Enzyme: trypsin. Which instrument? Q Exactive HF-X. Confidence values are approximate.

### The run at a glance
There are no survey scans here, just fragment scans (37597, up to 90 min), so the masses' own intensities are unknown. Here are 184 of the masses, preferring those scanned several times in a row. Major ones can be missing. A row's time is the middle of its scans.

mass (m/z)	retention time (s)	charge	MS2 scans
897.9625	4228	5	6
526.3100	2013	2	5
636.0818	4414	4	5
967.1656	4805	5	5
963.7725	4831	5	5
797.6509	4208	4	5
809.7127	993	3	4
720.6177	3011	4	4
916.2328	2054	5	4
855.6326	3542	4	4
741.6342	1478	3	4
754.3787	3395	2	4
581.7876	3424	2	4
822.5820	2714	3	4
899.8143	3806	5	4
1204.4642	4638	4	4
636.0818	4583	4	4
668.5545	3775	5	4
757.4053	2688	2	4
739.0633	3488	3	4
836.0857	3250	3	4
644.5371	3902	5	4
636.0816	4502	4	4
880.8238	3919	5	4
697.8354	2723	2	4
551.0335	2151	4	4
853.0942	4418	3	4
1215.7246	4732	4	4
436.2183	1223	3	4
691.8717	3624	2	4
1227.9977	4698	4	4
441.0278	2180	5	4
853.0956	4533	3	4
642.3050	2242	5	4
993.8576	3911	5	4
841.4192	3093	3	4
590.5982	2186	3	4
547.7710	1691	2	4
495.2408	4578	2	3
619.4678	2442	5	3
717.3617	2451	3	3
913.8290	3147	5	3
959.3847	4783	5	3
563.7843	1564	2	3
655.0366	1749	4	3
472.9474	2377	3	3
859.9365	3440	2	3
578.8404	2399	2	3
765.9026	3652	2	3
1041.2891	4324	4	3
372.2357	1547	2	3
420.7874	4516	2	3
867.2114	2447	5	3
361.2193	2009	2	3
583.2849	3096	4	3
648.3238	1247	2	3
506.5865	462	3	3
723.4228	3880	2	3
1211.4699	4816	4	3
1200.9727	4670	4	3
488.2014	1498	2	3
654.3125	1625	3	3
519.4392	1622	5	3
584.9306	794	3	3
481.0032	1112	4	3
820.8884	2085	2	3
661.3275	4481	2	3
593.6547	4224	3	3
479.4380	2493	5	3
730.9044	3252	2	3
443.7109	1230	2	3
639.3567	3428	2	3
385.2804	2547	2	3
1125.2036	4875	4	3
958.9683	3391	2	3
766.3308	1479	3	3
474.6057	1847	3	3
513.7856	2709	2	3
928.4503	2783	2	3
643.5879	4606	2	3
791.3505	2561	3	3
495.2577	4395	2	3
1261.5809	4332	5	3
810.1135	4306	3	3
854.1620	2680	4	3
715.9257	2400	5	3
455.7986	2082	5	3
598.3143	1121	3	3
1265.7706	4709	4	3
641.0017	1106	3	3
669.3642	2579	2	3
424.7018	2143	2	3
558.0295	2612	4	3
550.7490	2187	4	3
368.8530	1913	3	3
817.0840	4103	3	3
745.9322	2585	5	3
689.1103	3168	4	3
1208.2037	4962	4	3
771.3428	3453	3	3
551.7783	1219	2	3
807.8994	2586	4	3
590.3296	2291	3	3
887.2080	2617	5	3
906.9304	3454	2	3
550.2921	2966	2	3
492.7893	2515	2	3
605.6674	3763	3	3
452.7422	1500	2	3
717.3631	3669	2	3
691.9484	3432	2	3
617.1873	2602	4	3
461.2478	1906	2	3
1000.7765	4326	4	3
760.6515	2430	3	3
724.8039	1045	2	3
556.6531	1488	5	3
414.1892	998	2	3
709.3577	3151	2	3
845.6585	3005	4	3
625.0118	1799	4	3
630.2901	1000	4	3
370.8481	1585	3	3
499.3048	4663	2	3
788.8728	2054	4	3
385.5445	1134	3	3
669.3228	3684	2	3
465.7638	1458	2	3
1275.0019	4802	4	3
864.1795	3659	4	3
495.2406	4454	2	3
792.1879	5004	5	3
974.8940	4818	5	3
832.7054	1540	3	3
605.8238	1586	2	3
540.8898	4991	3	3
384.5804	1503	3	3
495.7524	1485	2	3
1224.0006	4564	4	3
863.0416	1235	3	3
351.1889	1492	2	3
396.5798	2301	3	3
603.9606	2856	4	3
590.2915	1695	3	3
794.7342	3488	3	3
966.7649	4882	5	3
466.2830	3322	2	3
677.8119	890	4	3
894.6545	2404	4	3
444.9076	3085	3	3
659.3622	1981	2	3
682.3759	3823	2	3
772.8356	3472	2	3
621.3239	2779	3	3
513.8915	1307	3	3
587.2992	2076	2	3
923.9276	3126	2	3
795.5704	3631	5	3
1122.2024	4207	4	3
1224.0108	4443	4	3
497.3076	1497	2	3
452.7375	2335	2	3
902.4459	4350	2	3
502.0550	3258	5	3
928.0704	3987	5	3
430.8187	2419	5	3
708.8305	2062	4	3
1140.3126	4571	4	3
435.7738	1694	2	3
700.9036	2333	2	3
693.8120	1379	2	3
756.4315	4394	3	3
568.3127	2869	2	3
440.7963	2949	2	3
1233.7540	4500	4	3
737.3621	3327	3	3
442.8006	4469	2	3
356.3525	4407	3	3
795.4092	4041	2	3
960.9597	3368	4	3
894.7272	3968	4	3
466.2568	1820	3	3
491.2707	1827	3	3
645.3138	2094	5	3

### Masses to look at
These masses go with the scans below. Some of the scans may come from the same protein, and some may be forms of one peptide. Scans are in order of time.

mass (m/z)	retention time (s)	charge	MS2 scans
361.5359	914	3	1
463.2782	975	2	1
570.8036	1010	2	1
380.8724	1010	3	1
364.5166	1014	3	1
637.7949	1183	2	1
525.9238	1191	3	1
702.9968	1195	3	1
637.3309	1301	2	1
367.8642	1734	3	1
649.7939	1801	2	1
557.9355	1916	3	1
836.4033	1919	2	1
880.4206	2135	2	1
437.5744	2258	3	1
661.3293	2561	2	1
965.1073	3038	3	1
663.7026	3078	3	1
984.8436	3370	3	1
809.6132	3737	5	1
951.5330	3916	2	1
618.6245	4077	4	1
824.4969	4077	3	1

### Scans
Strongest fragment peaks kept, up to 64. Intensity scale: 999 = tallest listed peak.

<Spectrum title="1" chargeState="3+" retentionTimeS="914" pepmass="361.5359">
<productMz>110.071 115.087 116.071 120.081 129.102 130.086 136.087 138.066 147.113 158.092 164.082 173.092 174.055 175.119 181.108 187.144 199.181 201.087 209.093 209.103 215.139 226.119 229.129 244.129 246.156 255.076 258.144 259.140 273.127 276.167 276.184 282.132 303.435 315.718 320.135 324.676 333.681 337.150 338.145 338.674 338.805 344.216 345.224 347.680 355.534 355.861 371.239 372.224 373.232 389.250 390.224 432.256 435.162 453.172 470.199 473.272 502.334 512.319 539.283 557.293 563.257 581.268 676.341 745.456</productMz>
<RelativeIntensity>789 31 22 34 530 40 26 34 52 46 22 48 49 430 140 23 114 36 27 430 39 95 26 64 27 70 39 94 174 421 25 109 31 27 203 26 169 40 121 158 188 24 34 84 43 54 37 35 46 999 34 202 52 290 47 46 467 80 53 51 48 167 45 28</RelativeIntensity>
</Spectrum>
Possible sequences:
#1 HAEDKLITR, probability 0.99
Peak labels:
175.119 → y1
276.167 → y2
389.250 → y3
502.334 → y4
315.718 → y5^2
745.456 → y6
373.232 → y6^2
473.272 → y8^2
209.103 → b2
338.145 → b3
453.172 → b4
581.268 → b5
347.680 → b6^2
158.092 → y1-17
259.140 → y2-17
371.239 → y3-18
372.224 → y3-17
320.135 → b3-18
435.162 → b4-18
563.257 → b5-18
282.132 → b5-18^2
676.341 → b6-18
338.674 → b6-18^2
181.108 → a2
355.534 → parent-18^3
355.861 → parent-17^3
173.092 → int AE-28
187.144 → int IT-28
201.087 → int AE
215.139 → int IT
244.129 → int DK
110.071 → imm H

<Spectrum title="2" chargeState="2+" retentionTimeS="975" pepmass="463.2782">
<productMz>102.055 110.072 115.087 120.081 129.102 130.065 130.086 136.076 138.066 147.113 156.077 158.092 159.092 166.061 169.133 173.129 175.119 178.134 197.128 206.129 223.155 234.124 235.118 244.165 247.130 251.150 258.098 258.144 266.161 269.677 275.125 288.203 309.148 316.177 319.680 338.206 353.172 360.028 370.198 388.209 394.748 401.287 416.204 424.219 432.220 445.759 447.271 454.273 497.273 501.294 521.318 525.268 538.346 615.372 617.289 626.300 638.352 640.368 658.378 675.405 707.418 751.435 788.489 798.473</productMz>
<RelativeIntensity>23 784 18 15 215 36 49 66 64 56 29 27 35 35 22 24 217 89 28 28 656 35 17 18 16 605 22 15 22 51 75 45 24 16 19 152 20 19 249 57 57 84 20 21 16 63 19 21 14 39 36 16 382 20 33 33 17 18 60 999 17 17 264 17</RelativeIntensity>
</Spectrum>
Possible sequences:
#1 HLHHLLR, probability 0.99
Peak labels:
175.119 → y1
288.203 → y2
401.287 → y3
538.346 → y4
269.677 → y4^2
675.405 → y5
338.206 → y5^2
788.489 → y6
394.748 → y6^2
251.150 → b2
388.209 → b3
525.268 → b4
638.352 → b5
319.680 → b5^2
751.435 → b6
158.092 → y1-17
521.318 → y4-17
658.378 → y5-17
370.198 → b3-18
223.155 → a2
497.273 → a4
454.273 → parent-18^2
247.130 → int HH-28
275.125 → int HH
501.294 → int LHHL
110.072 → imm H

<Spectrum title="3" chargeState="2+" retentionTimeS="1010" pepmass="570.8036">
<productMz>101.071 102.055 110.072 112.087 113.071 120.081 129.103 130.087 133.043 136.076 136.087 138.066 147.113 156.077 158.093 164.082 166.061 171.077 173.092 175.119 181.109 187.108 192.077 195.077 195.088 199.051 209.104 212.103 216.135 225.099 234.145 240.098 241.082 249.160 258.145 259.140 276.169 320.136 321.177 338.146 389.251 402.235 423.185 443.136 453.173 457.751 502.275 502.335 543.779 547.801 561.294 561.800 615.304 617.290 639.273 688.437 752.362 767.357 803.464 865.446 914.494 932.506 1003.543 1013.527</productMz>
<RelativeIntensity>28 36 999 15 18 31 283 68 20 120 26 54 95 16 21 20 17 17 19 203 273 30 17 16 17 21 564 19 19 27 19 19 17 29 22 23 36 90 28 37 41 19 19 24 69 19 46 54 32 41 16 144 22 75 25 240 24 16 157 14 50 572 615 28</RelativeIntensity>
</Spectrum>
Relative to scan 1, this peptide measures about 58.01 Da heavier. The peaks in common include scan 1's b2, b3, b4, y1, y2, y3 and y4. Moved by the same mass, divided by the ion's charge: that scan's b5 to 639.273, y6 to 803.464, y6^2 to 402.235, y8^2 to 502.275.
Possible sequences:
#1 HAEDK(cm)LITR, probability 0.75
Peak labels:
175.119 → y1
276.169 → y2
389.251 → y3
502.335 → y4
688.437 → y5
803.464 → y6
402.235 → y6^2
932.506 → y7
1003.543 → y8
502.275 → y8^2
209.104 → b2
338.146 → b3
453.173 → b4
639.273 → b5
752.362 → b6
865.446 → b7
158.093 → y1-17
259.140 → y2-17
914.494 → y7-18
457.751 → y7-18^2
181.109 → a2
561.800 → parent-18^2
102.055 → imm E
110.072 → imm H
112.087 → imm R-17

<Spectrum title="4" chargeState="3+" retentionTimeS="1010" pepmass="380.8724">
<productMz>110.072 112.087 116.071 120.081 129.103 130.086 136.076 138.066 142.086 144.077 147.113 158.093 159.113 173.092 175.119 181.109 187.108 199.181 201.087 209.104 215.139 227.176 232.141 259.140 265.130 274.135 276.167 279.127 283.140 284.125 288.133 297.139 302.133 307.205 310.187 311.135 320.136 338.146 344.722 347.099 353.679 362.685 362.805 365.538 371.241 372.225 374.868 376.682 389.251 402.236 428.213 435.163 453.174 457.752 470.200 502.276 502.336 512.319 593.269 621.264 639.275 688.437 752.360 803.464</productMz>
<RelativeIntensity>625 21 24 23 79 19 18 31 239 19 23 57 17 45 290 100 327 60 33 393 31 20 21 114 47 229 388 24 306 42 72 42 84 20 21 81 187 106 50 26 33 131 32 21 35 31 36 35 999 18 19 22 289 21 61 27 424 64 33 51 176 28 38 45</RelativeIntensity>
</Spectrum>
Against scan 1, the neutral mass is about 58.01 Da heavier. Shared peaks include scan 1's b2, b3, b4, y1, y2, y3 and y4. Moved by the same mass, divided by the ion's charge: that scan's b5 to 639.275, b6^2 to 376.682, y5^2 to 344.722, y6 to 803.464, y6^2 to 402.236.
Possible sequences:
#1 HAEDK(cm)LITR, probability 0.75
Peak labels:
175.119 → y1
276.167 → y2
389.251 → y3
502.336 → y4
688.437 → y5
344.722 → y5^2
803.464 → y6
402.236 → y6^2
502.276 → y8^2
209.104 → b2
338.146 → b3
453.174 → b4
639.275 → b5
752.360 → b6
376.682 → b6^2
158.093 → y1-17
259.140 → y2-17
371.241 → y3-18
372.225 → y3-17
457.752 → y7-18^2
435.163 → b4-18
621.264 → b5-18
311.135 → b5-18^2
181.109 → a2
374.868 → parent-18^3
173.092 → int AE-28
199.181 → int LI-28
201.087 → int AE
215.139 → int IT
227.176 → int LI
302.133 → int DK(cm)
110.072 → imm H
112.087 → imm R-17

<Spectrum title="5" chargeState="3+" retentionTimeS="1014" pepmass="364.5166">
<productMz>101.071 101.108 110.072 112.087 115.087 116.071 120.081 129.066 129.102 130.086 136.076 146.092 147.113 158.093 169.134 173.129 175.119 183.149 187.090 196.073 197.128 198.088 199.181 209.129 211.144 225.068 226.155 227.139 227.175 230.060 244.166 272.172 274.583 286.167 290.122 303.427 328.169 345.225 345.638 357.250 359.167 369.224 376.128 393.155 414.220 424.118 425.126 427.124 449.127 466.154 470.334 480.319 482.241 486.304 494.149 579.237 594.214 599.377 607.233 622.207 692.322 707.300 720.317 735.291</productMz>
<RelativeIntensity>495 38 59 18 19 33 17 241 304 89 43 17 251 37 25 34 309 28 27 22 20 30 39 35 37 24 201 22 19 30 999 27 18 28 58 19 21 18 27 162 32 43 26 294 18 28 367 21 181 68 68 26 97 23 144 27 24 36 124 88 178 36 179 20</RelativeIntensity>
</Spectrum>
Possible sequences:
#1 QC(cam)HPSLPPR, probability 0.80
Peak labels:
175.119 → y1
272.172 → y2
369.224 → y3
482.241 → y8^2
158.093 → y1-17
101.071 → a1
110.072 → imm H
112.087 → imm R-17

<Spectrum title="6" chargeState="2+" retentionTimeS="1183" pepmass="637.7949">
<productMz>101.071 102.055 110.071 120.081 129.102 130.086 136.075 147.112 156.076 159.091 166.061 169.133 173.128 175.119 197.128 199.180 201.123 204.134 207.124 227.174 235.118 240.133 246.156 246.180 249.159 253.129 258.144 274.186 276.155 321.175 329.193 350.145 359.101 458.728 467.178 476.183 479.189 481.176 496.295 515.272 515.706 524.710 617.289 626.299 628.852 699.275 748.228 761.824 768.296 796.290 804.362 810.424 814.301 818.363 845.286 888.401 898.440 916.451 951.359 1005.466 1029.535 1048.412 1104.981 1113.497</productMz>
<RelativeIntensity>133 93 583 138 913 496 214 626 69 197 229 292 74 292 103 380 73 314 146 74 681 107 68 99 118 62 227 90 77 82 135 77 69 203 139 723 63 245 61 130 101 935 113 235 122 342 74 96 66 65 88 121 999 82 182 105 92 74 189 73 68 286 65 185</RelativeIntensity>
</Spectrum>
Possible sequences:
#1 LIPHN(deam)GYC(cam)DGK, probability 0.99
Peak labels:
147.112 → y1
204.134 → y2
479.189 → y4
699.275 → y6
350.145 → y6^2
814.301 → y7
951.359 → y8
476.183 → y8^2
1048.412 → y9
524.710 → y9^2
227.174 → b2
129.102 → y1-18
130.086 → y1-17
796.290 → y7-18
467.178 → y8-18^2
515.706 → y9-18^2
199.180 → a2
207.124 → int PH-28
235.118 → int PH
110.071 → imm H
136.075 → imm Y

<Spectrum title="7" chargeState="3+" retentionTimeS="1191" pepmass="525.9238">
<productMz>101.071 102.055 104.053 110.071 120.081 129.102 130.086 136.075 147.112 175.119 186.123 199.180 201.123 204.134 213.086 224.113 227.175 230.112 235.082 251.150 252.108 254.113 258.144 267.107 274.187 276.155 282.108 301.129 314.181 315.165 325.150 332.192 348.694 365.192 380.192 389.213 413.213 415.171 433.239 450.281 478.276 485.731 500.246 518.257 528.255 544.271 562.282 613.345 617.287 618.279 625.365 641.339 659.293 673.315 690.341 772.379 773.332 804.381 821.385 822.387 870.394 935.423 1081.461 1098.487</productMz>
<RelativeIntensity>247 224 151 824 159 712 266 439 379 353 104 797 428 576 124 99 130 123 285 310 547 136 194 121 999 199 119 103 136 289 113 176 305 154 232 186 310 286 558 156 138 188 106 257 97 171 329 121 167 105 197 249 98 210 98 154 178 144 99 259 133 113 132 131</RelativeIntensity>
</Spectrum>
Possible sequences:
#1 LINHYMNQETQGK, probability 0.99
Peak labels:
147.112 → y1
204.134 → y2
332.192 → y3
433.239 → y4
562.282 → y5
690.341 → y6
804.381 → y7
935.423 → y8
1098.487 → y9
618.279 → y10^2
227.175 → b2
478.276 → b4
641.339 → b5
772.379 → b6
129.102 → y1-18
130.086 → y1-17
186.123 → y2-18
314.181 → y3-18
315.165 → y3-17
544.271 → y5-18
673.315 → y6-17
1081.461 → y9-17
199.180 → a2
450.281 → a4
613.345 → a5
224.113 → int NH-28
230.112 → int TQ
252.108 → int NH
301.129 → int HY
365.192 → int INH
415.171 → int NHY
528.255 → int INHY
101.071 → imm Q
102.055 → imm E
104.053 → imm M
110.071 → imm H
136.075 → imm Y

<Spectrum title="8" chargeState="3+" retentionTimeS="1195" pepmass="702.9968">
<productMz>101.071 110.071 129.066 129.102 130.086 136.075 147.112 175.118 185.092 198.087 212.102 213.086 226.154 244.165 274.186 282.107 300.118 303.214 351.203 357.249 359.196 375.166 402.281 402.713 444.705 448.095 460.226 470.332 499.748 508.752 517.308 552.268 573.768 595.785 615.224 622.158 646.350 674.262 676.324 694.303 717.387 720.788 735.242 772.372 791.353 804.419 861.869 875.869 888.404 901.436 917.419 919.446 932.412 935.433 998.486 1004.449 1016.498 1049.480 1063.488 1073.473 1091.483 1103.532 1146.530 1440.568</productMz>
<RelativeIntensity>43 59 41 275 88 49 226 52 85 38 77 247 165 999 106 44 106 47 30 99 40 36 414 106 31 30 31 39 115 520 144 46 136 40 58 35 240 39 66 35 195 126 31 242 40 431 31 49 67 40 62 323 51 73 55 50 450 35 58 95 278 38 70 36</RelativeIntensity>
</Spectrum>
Possible sequences:
#1 GESELDAKSSSPQEATEWR, probability 0.85
Peak labels:
175.118 → y1
919.446 → y7
460.226 → y7^2
1016.498 → y8
508.752 → y8^2
1103.532 → y9
552.268 → y9^2
595.785 → y10^2
917.419 → b9
1004.449 → b10
1091.483 → b11
901.436 → y7-18
998.486 → y8-18
499.748 → y8-18^2
1073.473 → b11-18
101.071 → imm Q

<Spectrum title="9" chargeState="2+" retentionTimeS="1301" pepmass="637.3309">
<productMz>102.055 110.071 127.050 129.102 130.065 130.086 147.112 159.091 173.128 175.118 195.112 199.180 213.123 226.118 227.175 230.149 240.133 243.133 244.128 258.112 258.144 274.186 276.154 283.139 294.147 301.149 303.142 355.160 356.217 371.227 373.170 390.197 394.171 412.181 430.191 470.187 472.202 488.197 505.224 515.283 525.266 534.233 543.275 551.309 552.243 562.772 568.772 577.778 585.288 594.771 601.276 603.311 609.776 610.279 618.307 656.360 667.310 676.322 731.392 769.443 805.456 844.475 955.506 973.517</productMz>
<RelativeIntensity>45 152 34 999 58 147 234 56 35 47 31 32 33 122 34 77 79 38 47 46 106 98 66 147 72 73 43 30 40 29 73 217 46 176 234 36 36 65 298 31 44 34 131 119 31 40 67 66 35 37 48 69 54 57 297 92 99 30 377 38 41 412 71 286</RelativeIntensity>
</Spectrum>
Possible sequences:
#1 GDKELLIDNEK, probability 0.90
Peak labels:
147.112 → y1
276.154 → y2
390.197 → y3
505.224 → y4
618.307 → y5
731.392 → y6
844.475 → y7
973.517 → y8
551.309 → y9^2
301.149 → b3
430.191 → b4
543.275 → b5
656.360 → b6
769.443 → b7
129.102 → y1-18
130.086 → y1-17
258.144 → y2-18
373.170 → y3-17
488.197 → y4-17
601.276 → y5-17
955.506 → y8-18
283.139 → b3-18
412.181 → b4-18
525.266 → b5-18
515.283 → a5
199.180 → int LL-28
227.175 → int LL
243.133 → int EL
244.128 → int DK
356.217 → int ELL
371.227 → int KEL
472.202 → int IDNE
102.055 → imm E

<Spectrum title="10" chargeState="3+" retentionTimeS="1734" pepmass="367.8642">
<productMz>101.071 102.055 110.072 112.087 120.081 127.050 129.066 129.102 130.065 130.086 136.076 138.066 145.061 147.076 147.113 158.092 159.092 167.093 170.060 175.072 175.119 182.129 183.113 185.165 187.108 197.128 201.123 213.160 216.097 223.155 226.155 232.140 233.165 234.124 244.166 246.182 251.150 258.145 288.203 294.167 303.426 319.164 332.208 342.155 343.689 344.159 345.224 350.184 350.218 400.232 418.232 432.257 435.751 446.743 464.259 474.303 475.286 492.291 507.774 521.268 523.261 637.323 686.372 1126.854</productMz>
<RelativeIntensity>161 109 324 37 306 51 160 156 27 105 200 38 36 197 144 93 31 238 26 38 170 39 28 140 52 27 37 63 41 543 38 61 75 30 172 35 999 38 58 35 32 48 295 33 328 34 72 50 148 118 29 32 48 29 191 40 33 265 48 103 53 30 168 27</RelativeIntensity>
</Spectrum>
Possible sequences:
#1 SSGALH(cam)FLGR, probability 0.90
Peak labels:
175.119 → y1
232.140 → y2
345.224 → y3
492.291 → y4
686.372 → y5
343.689 → y5^2
400.232 → y6^2
435.751 → y7^2
464.259 → y8^2
507.774 → y9^2
175.072 → b2
158.092 → y1-17
147.076 → a2
216.097 → int SGA
110.072 → imm H
112.087 → imm R-17
120.081 → imm F

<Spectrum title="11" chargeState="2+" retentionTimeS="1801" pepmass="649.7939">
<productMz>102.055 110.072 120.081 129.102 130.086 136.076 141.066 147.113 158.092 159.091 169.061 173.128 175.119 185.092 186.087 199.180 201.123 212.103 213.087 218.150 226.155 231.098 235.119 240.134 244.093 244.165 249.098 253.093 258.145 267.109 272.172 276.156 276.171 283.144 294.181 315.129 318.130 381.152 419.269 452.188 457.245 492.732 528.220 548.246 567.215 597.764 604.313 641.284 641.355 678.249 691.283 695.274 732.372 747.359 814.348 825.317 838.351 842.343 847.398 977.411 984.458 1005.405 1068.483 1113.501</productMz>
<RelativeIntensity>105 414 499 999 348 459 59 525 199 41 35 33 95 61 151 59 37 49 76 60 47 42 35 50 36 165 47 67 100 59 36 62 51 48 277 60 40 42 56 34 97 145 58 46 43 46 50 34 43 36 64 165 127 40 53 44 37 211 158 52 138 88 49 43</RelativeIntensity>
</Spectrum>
Possible sequences:
#1 NAEHDGAFYFK, probability 0.99
Peak labels:
147.113 → y1
294.181 → y2
457.245 → y3
604.313 → y4
732.372 → y6
847.398 → y7
984.458 → y8
492.732 → y8^2
1113.501 → y9
186.087 → b2
315.129 → b3
452.188 → b4
567.215 → b5
695.274 → b7
842.343 → b8
1005.405 → b9
129.102 → y1-18
130.086 → y1-17
276.171 → y2-18
548.246 → y9-18^2
169.061 → b2-17
678.249 → b7-17
825.317 → b8-17
158.092 → a2
814.348 → a8
977.411 → a9
641.284 → parent-17^2
244.093 → int DGA
249.098 → int EH-18
253.093 → int HD
267.109 → int EH
381.152 → int HDGA
102.055 → imm E
110.072 → imm H
120.081 → imm F
136.076 → imm Y

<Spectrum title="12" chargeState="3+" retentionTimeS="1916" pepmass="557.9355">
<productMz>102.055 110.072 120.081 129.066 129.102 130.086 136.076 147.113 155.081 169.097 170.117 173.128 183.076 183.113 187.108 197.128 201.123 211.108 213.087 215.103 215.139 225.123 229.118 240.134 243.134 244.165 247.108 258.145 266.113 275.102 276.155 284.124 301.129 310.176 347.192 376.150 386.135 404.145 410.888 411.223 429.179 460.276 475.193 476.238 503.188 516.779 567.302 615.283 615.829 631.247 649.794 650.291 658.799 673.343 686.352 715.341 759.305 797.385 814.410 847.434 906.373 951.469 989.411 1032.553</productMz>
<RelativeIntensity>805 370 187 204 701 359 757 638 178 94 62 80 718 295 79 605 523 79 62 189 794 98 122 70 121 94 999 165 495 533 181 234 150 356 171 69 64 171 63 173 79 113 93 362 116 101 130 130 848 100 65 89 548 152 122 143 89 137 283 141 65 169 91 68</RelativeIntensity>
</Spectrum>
Possible sequences:
#1 EIISDYHQQFTYK, probability 0.99
Peak labels:
147.113 → y1
310.176 → y2
411.223 → y3
686.352 → y5
814.410 → y6
951.469 → y7
476.238 → y7^2
615.283 → y9^2
658.799 → y10^2
715.341 → y11^2
243.134 → b2
129.102 → y1-18
130.086 → y1-17
797.385 → y6-17
649.794 → y10-18^2
650.291 → y10-17^2
225.123 → b2-18
102.055 → a1
215.139 → a2
173.128 → int IS-28
183.113 → int IS-18
201.123 → int IS
301.129 → int YH
503.188 → int SDYH
110.072 → imm H
120.081 → imm F
136.076 → imm Y

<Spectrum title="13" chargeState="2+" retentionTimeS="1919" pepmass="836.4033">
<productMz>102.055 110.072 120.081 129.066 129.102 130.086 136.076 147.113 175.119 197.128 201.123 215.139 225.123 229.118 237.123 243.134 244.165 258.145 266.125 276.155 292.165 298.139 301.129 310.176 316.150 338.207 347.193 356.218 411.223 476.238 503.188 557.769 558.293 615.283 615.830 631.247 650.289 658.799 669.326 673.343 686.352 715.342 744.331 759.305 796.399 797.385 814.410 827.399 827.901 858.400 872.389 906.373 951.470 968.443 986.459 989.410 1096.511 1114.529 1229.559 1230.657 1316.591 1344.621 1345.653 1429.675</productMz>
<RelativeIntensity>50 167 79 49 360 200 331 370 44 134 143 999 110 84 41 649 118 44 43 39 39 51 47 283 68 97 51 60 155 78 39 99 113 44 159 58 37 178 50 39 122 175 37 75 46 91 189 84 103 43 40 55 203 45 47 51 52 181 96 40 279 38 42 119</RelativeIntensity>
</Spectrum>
Same neutral mass as scan 12, at another charge and at about the same time. Shared peaks include scan 12's y3, y5, y6, y7, y7^2, y9^2, y10^2 and y11^2.
Possible sequences:
#1 EIISDYHQQFTYK, probability 0.99
Peak labels:
147.113 → y1
310.176 → y2
411.223 → y3
558.293 → y4
686.352 → y5
814.410 → y6
951.470 → y7
476.238 → y7^2
1229.559 → y9
615.283 → y9^2
1316.591 → y10
658.799 → y10^2
1429.675 → y11
715.342 → y11^2
243.134 → b2
356.218 → b3
858.400 → b7
986.459 → b8
129.102 → y1-18
130.086 → y1-17
292.165 → y2-18
669.326 → y5-17
796.399 → y6-18
797.385 → y6-17
650.289 → y10-17^2
225.123 → b2-18
338.207 → b3-18
968.443 → b8-18
1096.511 → b9-18
1344.621 → b11-18
102.055 → a1
215.139 → a2
827.399 → parent-18^2
201.123 → int IS
266.125 → int HQ
298.139 → int ISD-18
301.129 → int YH
316.150 → int ISD
503.188 → int SDYH
110.072 → imm H
120.081 → imm F
136.076 → imm Y
827.901 → parent-18^2 isotope

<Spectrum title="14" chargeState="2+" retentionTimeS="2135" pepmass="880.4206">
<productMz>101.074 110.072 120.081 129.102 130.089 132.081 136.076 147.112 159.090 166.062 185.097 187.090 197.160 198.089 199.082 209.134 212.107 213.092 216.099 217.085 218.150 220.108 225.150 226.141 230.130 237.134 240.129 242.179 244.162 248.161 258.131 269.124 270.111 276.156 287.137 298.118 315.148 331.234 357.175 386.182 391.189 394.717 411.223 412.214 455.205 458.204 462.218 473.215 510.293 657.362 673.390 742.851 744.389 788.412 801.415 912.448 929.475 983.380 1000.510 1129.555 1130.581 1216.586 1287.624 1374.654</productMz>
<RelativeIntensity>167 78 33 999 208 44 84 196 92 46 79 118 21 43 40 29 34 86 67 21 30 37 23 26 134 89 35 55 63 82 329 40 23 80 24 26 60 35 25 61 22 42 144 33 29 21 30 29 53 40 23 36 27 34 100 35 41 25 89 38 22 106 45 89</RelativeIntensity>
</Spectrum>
Possible sequences:
#1 AWQSASEAQGSFVYTK, probability 0.99
Peak labels:
147.112 → y1
248.161 → y2
411.223 → y3
510.293 → y4
657.362 → y5
744.389 → y6
801.415 → y7
929.475 → y8
1000.510 → y9
1129.555 → y10
1216.586 → y11
1287.624 → y12
1374.654 → y13
386.182 → b3
473.215 → b4
129.102 → y1-18
130.089 → y1-17
912.448 → y8-17
742.851 → y14-18^2
455.205 → b4-18
230.130 → a2
269.124 → int QSA-18
287.137 → int QSA
120.081 → imm F
136.076 → imm Y
159.090 → imm W

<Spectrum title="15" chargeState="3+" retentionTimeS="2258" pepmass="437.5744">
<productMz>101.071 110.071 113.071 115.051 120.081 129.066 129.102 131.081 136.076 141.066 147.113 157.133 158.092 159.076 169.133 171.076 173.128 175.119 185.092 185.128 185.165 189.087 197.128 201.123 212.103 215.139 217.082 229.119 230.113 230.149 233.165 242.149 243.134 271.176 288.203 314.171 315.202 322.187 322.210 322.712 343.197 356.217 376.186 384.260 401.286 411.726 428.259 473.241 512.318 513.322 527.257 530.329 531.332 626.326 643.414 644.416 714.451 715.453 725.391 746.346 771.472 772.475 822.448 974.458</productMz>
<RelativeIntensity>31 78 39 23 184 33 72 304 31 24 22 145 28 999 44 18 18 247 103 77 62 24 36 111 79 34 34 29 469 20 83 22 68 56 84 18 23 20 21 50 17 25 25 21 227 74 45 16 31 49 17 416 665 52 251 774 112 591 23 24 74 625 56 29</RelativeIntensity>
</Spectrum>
Possible sequences:
#1 FIDIPVVDHQK, probability 0.90
Peak labels:
147.113 → y1
527.257 → y4
626.326 → y5
725.391 → y6
822.448 → y7
411.726 → y7^2
376.186 → b3
129.102 → y1-18
233.165 → a2
101.071 → imm Q
110.071 → imm H
120.081 → imm F
Likely co-fragmented peptide: TGALELLR (2+, m/z 436.76): b2 159.076, y1 175.119, b3 230.113, y2 288.203, b4 343.197, y3 401.286, y4 530.329, y5 643.414, y6 714.451, y7 771.472

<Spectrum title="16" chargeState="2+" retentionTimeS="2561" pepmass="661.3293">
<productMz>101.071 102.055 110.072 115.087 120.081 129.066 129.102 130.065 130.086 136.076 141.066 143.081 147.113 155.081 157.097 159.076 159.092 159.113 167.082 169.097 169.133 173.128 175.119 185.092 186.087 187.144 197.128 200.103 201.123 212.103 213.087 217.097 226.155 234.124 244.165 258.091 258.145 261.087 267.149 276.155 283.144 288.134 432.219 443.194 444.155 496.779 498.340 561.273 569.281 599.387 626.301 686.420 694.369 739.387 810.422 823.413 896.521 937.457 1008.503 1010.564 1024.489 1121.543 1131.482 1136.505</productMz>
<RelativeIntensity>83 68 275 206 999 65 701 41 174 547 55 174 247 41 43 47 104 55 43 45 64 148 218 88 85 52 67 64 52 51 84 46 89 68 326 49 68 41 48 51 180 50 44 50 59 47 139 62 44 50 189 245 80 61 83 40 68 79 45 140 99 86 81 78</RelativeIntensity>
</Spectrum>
Possible sequences:
#1 SIPSNEFLC(cam)VR, probability 0.90
Peak labels:
175.119 → y1
694.369 → y5
823.413 → y6
937.457 → y7
1024.489 → y8
1121.543 → y9
561.273 → y9^2
201.123 → b2
173.128 → a2
102.055 → imm E
120.081 → imm F

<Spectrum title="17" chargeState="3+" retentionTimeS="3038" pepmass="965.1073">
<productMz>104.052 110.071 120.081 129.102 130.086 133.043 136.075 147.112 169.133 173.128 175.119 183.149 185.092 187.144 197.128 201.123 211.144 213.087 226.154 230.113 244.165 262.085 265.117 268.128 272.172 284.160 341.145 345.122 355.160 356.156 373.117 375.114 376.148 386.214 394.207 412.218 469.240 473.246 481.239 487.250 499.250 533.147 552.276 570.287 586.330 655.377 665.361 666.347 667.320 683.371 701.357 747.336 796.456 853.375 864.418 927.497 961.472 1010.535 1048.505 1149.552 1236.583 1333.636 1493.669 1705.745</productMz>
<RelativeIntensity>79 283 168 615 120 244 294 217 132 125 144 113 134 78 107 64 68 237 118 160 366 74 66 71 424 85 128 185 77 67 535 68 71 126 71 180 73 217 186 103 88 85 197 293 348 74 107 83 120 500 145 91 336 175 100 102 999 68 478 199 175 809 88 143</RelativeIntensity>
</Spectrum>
Possible sequences:
#1 PVSQSAIIMTC(cam)PDC(cam)PSTSPYDLSNPR, probability 0.99
Peak labels:
175.119 → y1
272.172 → y2
386.214 → y3
473.246 → y4
586.330 → y5
701.357 → y6
864.418 → y7
961.472 → y8
481.239 → y8^2
1048.505 → y9
1149.552 → y10
1236.583 → y11
1333.636 → y12
667.320 → y12^2
1493.669 → y13
747.336 → y13^2
1705.745 → y15
853.375 → y15^2
197.128 → b2
284.160 → b3
412.218 → b4
499.250 → b5
570.287 → b6
683.371 → b7
796.456 → b8
927.497 → b9
394.207 → b4-18
552.276 → b6-18
665.361 → b7-18
666.347 → b7-17
1010.535 → b10-18
169.133 → a2
655.377 → a7
173.128 → int LS-28
185.092 → int PS
201.123 → int LS
213.087 → int PD
262.085 → int TC(cam)
345.122 → int C(cam)PS
373.117 → int C(cam)PD
376.148 → int PYD
533.147 → int C(cam)PDC(cam)
104.052 → imm M
133.043 → imm C(cam)
136.075 → imm Y

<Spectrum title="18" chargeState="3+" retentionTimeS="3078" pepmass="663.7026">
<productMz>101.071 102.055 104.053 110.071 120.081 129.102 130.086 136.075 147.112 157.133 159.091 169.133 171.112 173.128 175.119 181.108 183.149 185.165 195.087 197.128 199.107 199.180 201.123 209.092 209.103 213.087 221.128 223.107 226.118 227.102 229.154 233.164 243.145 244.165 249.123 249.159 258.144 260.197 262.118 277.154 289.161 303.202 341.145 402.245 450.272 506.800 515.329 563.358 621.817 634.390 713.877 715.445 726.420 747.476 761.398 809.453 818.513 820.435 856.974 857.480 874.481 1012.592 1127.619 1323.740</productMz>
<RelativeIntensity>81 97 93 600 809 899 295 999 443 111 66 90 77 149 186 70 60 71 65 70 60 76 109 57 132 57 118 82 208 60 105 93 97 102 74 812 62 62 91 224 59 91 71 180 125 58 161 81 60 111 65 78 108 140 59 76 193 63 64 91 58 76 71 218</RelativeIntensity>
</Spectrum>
Possible sequences:
#1 YIFNKPVDGHALAIFGVK, probability 0.99
Peak labels:
147.112 → y1
303.202 → y3
450.272 → y4
563.358 → y5
634.390 → y6
747.476 → y7
818.513 → y8
1012.592 → y10
506.800 → y10^2
1127.619 → y11
1323.740 → y13
726.420 → y14^2
856.974 → y16^2
277.154 → b2
621.817 → b11^2
713.877 → b13^2
129.102 → y1-18
130.086 → y1-17
229.154 → y2-17
249.159 → a2
169.133 → int PV-28
181.108 → int HA-28
195.087 → int GH
197.128 → int PV
209.103 → int HA
243.145 → int NK
262.118 → int FN
110.071 → imm H
120.081 → imm F
136.075 → imm Y
857.480 → y16^2 isotope

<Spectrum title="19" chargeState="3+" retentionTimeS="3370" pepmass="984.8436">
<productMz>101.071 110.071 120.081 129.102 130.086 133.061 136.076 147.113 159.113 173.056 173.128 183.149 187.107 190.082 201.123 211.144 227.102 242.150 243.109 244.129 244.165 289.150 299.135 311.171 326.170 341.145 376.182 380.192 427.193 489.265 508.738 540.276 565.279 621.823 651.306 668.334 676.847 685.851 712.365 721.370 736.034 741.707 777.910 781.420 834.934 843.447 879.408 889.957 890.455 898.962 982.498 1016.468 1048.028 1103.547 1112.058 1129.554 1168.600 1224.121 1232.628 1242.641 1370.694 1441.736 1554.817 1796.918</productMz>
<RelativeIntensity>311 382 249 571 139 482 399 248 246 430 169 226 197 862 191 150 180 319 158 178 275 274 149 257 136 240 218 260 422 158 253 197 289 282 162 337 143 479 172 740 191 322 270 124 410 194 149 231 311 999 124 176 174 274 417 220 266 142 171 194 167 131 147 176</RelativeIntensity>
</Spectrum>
Possible sequences:
#1 EIHHSFQHLLQALNQPSNQLQLSVGN, probability 0.99
Peak labels:
133.061 → y1
190.082 → y2
289.150 → y3
376.182 → y4
489.265 → y5
380.192 → b3
879.408 → b7
1016.468 → b8
508.738 → b8^2
1129.554 → b9
565.279 → b9^2
1242.641 → b10
621.823 → b10^2
1370.694 → b11
685.851 → b11^2
1441.736 → b12
721.370 → b12^2
1554.817 → b13
777.910 → b13^2
834.934 → b14^2
1796.918 → b15
898.962 → b15^2
1048.028 → b18^2
1112.058 → b19^2
1168.600 → b20^2
1232.628 → b21^2
173.056 → y2-17
676.847 → b11-18^2
712.365 → b12-18^2
889.957 → b15-18^2
890.455 → b15-17^2
982.498 → b17-17^2
1103.547 → b19-17^2
1224.121 → b21-17^2
159.113 → int SV-28
173.128 → int LS-28
187.107 → int SV
201.123 → int LS
242.150 → int LQ
243.109 → int NQ
244.129 → int SVG
299.135 → int PSN
427.193 → int NQPS
540.276 → int PSNQL
668.334 → int PSNQLQ
101.071 → imm Q
110.071 → imm H
120.081 → imm F

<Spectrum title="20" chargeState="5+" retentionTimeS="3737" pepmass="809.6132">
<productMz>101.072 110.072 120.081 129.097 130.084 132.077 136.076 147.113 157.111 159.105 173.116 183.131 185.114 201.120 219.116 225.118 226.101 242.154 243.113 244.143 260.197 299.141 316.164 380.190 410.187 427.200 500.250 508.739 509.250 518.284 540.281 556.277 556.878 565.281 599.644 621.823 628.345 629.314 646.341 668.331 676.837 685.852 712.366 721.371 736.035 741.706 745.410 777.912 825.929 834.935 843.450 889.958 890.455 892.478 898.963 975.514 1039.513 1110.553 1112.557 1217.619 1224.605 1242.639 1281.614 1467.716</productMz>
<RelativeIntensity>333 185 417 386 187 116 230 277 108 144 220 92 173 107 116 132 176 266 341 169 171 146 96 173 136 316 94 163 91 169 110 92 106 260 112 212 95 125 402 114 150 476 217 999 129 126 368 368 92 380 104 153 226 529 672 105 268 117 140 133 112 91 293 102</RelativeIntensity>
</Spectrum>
Compared with scan 19, this peptide measures about 1091.52 Da heavier. Shared peaks include scan 19's b9^2, b10, b10^2, b11^2, b12^2, b13^2, b14^2 and b15^2. Shifted by that mass: that scan's y1 to 1224.605 (y10 here), y2 to 1281.614 (y11 here), y4 to 1467.716 (y13 here).
Possible sequences:
#1 EIHHSFQHLLQALNQPSNQLQLSVGNAM(ox)FVQEELK, probability 0.99
Peak labels:
147.113 → y1
260.197 → y2
518.284 → y4
646.341 → y5
745.410 → y6
892.478 → y7
1039.513 → y8
1110.553 → y9
1224.605 → y10
1281.614 → y11
1467.716 → y13
380.190 → b3
508.739 → b8^2
565.281 → b9^2
1242.639 → b10
621.823 → b10^2
685.852 → b11^2
721.371 → b12^2
777.912 → b13^2
834.935 → b14^2
898.963 → b15^2
599.644 → b15^3
741.706 → b19^3
629.314 → y5-17
975.514 → y8-64
1217.619 → y11-64
556.277 → b9-18^2
712.366 → b12-18^2
825.929 → b14-18^2
889.958 → b15-18^2
890.455 → b15-17^2
540.281 → int PSNQL
101.072 → imm Q
110.072 → imm H
120.081 → imm F

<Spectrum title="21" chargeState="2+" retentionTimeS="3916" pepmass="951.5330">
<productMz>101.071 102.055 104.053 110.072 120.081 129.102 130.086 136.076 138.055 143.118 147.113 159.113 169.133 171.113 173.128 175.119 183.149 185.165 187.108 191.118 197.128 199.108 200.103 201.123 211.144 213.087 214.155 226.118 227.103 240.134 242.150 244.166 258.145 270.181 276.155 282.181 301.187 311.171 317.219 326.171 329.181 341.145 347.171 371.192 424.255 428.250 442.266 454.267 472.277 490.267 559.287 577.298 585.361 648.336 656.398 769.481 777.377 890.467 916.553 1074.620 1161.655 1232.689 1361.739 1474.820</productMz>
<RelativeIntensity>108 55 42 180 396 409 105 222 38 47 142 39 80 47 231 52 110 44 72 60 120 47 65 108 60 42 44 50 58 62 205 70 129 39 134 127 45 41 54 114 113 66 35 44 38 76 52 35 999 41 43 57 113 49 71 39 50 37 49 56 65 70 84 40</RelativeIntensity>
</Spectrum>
Possible sequences:
#1 VSIQLEASSAFLAIPVEK, probability 0.99
Peak labels:
147.113 → y1
276.155 → y2
472.277 → y4
585.361 → y5
656.398 → y6
769.481 → y7
916.553 → y8
1074.620 → y10
1161.655 → y11
1232.689 → y12
1361.739 → y13
1474.820 → y14
187.108 → b2
428.250 → b4
129.102 → y1-18
130.086 → y1-17
258.145 → y2-18
454.267 → y4-18
282.181 → b3-18
159.113 → a2
169.133 → int PV-28
173.128 → int SI-28
183.149 → int IP-28
197.128 → int PV
201.123 → int SI
211.144 → int IP
214.155 → int IQ-28
242.150 → int IQ
311.171 → int SIQ-18
326.171 → int PVE
329.181 → int SIQ
371.192 → int QLE
442.266 → int SIQL
101.071 → imm Q
102.055 → imm E
120.081 → imm F

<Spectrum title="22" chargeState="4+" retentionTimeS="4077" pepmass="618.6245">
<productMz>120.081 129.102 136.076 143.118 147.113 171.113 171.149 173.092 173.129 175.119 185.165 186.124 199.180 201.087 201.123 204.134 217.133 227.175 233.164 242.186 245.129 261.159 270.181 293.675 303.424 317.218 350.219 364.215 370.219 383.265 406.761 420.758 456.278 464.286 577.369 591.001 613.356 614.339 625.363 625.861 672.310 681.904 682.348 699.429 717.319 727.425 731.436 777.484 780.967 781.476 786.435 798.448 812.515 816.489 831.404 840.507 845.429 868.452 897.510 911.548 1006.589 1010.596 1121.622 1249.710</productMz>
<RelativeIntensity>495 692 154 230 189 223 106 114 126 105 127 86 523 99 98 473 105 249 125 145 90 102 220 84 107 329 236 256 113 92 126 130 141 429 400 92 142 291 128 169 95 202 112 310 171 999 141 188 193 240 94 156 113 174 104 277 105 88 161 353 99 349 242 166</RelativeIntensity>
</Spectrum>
Possible sequences:
#1 VNRPFLIAVVLKDTQSIIFLGK, probability 0.99
Peak labels:
147.113 → y1
204.134 → y2
317.218 → y3
464.286 → y4
577.369 → y5
777.484 → y7
1006.589 → y9
1121.622 → y10
1249.710 → y11
625.363 → y11^2
681.904 → y12^2
731.436 → y13^2
780.967 → y14^2
816.489 → y15^2
370.219 → b3
614.339 → b5
727.425 → b6
364.215 → b6^2
840.507 → b7
420.758 → b7^2
911.548 → b8
456.278 → b8^2
129.102 → y1-18
186.124 → a2
699.429 → a6
812.515 → a7
143.118 → int AV-28
171.113 → int AV
173.129 → int SI-28
199.180 → int LI-28
201.123 → int SI
217.133 → int PF-28
227.175 → int LI
233.164 → int FL-28
242.186 → int LK
245.129 → int PF
261.159 → int FL
270.181 → int AVV
383.265 → int IAVV
120.081 → imm F
625.861 → y11^2 isotope

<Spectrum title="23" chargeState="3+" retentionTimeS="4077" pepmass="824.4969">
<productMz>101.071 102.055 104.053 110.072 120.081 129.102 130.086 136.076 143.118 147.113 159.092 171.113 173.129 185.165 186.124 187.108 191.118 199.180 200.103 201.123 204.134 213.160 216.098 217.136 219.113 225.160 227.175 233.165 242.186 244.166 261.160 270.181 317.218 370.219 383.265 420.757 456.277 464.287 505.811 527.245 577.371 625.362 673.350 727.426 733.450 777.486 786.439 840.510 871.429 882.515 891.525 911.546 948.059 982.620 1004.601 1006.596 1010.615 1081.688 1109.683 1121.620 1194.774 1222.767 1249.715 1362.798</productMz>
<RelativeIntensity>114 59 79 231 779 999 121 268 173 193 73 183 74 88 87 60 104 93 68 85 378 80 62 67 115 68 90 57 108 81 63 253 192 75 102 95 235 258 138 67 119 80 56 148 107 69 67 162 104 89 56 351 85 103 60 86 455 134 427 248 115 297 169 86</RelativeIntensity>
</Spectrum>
The same neutral mass as scan 22, in a different charge state and at about the same time. Recurring here: scan 22's y3, y4, y5, y7, y9, y10, y11 and y11^2.
Possible sequences:
#1 VNRPFLIAVVLKDTQSIIFLGK, probability 0.99
Peak labels:
147.113 → y1
204.134 → y2
317.218 → y3
464.287 → y4
577.371 → y5
777.486 → y7
1006.596 → y9
1121.620 → y10
1249.715 → y11
625.362 → y11^2
1362.798 → y12
370.219 → b3
727.426 → b6
840.510 → b7
420.757 → b7^2
911.546 → b8
456.277 → b8^2
1010.615 → b9
505.811 → b9^2
1109.683 → b10
1222.767 → b11
733.450 → b13^2
891.525 → b16^2
948.059 → b17^2
1004.601 → b18^2
129.102 → y1-18
130.086 → y1-17
187.108 → y2-17
882.515 → b16-18^2
186.124 → a2
982.620 → a9
1081.688 → a10
1194.774 → a11
143.118 → int AV-28
171.113 → int AV
173.129 → int SI-28
185.165 → int VL-28
199.180 → int LI-28
201.123 → int SI
213.160 → int VL
216.098 → int QS
227.175 → int LI
233.165 → int FL-28
242.186 → int LK
261.160 → int FL
270.181 → int AVV
383.265 → int IAVV
101.071 → imm Q
120.081 → imm F

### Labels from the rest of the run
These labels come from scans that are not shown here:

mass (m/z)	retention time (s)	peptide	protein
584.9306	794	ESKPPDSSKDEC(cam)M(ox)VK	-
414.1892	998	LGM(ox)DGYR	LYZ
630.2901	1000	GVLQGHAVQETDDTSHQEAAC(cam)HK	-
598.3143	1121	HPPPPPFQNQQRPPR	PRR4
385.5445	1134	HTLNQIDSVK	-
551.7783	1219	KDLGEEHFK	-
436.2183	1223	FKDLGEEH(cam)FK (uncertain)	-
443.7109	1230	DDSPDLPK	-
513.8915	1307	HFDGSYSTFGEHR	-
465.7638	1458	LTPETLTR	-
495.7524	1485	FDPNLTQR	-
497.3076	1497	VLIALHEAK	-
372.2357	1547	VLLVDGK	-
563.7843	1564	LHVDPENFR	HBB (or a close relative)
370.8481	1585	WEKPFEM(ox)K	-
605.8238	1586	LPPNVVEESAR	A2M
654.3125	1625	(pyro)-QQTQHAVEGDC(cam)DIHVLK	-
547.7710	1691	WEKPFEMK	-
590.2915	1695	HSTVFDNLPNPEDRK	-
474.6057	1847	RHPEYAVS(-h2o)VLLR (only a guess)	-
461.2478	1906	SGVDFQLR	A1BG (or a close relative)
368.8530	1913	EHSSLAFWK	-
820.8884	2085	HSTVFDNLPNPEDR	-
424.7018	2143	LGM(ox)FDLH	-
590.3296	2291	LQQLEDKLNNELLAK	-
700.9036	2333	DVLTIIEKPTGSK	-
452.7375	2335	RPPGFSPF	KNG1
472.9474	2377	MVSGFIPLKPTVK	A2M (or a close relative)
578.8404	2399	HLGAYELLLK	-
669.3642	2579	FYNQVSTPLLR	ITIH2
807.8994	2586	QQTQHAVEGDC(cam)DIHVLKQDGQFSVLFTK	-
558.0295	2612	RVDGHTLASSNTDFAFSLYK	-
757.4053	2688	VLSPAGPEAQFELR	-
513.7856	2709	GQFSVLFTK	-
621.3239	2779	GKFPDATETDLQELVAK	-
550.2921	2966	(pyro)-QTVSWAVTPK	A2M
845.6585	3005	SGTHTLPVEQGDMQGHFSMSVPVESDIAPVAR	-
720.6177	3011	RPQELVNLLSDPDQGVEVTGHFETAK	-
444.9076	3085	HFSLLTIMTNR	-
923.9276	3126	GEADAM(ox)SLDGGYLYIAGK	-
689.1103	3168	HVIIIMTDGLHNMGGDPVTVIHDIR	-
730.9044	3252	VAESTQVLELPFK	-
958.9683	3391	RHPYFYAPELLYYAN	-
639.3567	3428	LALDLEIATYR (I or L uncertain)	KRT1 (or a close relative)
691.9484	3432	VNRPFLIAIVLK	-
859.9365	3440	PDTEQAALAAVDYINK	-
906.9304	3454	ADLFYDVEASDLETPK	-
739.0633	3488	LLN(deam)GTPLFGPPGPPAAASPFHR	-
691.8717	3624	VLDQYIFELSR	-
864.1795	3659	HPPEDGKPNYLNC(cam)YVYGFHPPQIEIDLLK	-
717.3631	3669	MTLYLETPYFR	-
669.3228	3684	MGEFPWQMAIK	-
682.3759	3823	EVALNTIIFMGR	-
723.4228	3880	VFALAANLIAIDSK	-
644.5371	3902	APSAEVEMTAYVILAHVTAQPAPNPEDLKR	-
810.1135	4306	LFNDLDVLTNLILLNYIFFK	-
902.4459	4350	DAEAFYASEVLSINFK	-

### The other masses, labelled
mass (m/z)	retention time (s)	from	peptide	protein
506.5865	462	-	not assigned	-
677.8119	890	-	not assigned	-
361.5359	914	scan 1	HAEDKLITR	-
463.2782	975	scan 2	HLHHLLR	-
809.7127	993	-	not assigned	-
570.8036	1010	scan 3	HAEDK(cm)LITR (uncertain)	-
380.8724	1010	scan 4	HAEDK(cm)LITR (uncertain)	-
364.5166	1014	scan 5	QC(cam)HPSLPPR (uncertain)	-
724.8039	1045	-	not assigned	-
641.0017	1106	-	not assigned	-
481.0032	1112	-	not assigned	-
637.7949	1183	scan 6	LIPHN(deam)GYC(cam)DGK	-
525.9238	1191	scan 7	LINHYMNQETQGK	-
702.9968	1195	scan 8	GESELDAKSSSPQEATEWR	-
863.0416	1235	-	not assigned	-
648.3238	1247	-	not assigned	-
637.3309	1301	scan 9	GDKELLIDNEK	-
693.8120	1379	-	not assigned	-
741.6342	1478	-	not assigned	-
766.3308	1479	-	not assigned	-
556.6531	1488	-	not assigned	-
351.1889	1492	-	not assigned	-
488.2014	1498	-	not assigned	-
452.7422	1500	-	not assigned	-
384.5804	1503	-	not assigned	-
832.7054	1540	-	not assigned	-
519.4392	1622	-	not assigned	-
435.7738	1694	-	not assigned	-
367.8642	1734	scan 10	SSGALH(cam)FLGR	-
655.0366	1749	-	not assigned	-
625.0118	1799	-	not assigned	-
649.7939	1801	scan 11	NAEHDGAFYFK	-
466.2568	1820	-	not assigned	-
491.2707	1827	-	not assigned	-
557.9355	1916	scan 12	EIISDYHQQFTYK	-
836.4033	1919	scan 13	EIISDYHQQFTYK	-
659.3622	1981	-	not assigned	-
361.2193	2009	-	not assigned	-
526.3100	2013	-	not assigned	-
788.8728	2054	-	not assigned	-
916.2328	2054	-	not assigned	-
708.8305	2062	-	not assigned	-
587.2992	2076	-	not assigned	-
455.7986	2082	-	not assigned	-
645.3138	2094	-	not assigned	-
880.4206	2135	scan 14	AWQSASEAQGSFVYTK	-
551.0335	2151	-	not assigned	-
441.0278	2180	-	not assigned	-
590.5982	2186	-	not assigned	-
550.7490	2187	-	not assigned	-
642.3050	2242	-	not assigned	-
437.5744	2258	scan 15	FIDIPVVDHQK	-
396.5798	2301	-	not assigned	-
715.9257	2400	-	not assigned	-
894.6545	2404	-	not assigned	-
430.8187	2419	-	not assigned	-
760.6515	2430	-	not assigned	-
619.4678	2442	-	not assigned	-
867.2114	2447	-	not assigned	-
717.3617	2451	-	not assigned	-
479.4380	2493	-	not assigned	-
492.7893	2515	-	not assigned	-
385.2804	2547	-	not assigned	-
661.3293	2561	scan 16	SIPSNEFLC(cam)VR	-
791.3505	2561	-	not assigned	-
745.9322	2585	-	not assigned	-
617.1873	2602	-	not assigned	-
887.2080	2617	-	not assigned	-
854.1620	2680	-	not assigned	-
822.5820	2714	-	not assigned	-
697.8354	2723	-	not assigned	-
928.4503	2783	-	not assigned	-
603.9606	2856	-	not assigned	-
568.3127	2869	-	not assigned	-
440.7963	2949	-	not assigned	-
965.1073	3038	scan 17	PVSQSAIIMTC(cam)PDC(cam)PSTSPYDLSNPR	-
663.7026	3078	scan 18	YIFNKPVDGHALAIFGVK	-
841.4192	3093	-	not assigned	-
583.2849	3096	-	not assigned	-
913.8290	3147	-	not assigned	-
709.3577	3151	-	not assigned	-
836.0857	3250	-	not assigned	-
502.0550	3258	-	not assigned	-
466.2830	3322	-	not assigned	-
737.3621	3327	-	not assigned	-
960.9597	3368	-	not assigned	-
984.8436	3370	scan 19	EIHHSFQHLLQALNQPSNQLQLSVGN	-
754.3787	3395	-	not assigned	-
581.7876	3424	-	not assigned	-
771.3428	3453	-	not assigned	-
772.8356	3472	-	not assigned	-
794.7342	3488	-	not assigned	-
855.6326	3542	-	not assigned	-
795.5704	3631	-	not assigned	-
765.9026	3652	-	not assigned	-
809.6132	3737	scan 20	EIHHSFQHLLQALNQPSNQLQLSVGNAM(ox)FVQEELK	-
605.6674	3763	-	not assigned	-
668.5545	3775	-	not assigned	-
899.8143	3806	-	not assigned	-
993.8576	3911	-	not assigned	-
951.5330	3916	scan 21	VSIQLEASSAFLAIPVEK	-
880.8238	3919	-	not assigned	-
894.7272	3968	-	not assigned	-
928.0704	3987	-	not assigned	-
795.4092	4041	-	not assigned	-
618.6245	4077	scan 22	VNRPFLIAVVLKDTQSIIFLGK	-
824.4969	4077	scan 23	VNRPFLIAVVLKDTQSIIFLGK	-
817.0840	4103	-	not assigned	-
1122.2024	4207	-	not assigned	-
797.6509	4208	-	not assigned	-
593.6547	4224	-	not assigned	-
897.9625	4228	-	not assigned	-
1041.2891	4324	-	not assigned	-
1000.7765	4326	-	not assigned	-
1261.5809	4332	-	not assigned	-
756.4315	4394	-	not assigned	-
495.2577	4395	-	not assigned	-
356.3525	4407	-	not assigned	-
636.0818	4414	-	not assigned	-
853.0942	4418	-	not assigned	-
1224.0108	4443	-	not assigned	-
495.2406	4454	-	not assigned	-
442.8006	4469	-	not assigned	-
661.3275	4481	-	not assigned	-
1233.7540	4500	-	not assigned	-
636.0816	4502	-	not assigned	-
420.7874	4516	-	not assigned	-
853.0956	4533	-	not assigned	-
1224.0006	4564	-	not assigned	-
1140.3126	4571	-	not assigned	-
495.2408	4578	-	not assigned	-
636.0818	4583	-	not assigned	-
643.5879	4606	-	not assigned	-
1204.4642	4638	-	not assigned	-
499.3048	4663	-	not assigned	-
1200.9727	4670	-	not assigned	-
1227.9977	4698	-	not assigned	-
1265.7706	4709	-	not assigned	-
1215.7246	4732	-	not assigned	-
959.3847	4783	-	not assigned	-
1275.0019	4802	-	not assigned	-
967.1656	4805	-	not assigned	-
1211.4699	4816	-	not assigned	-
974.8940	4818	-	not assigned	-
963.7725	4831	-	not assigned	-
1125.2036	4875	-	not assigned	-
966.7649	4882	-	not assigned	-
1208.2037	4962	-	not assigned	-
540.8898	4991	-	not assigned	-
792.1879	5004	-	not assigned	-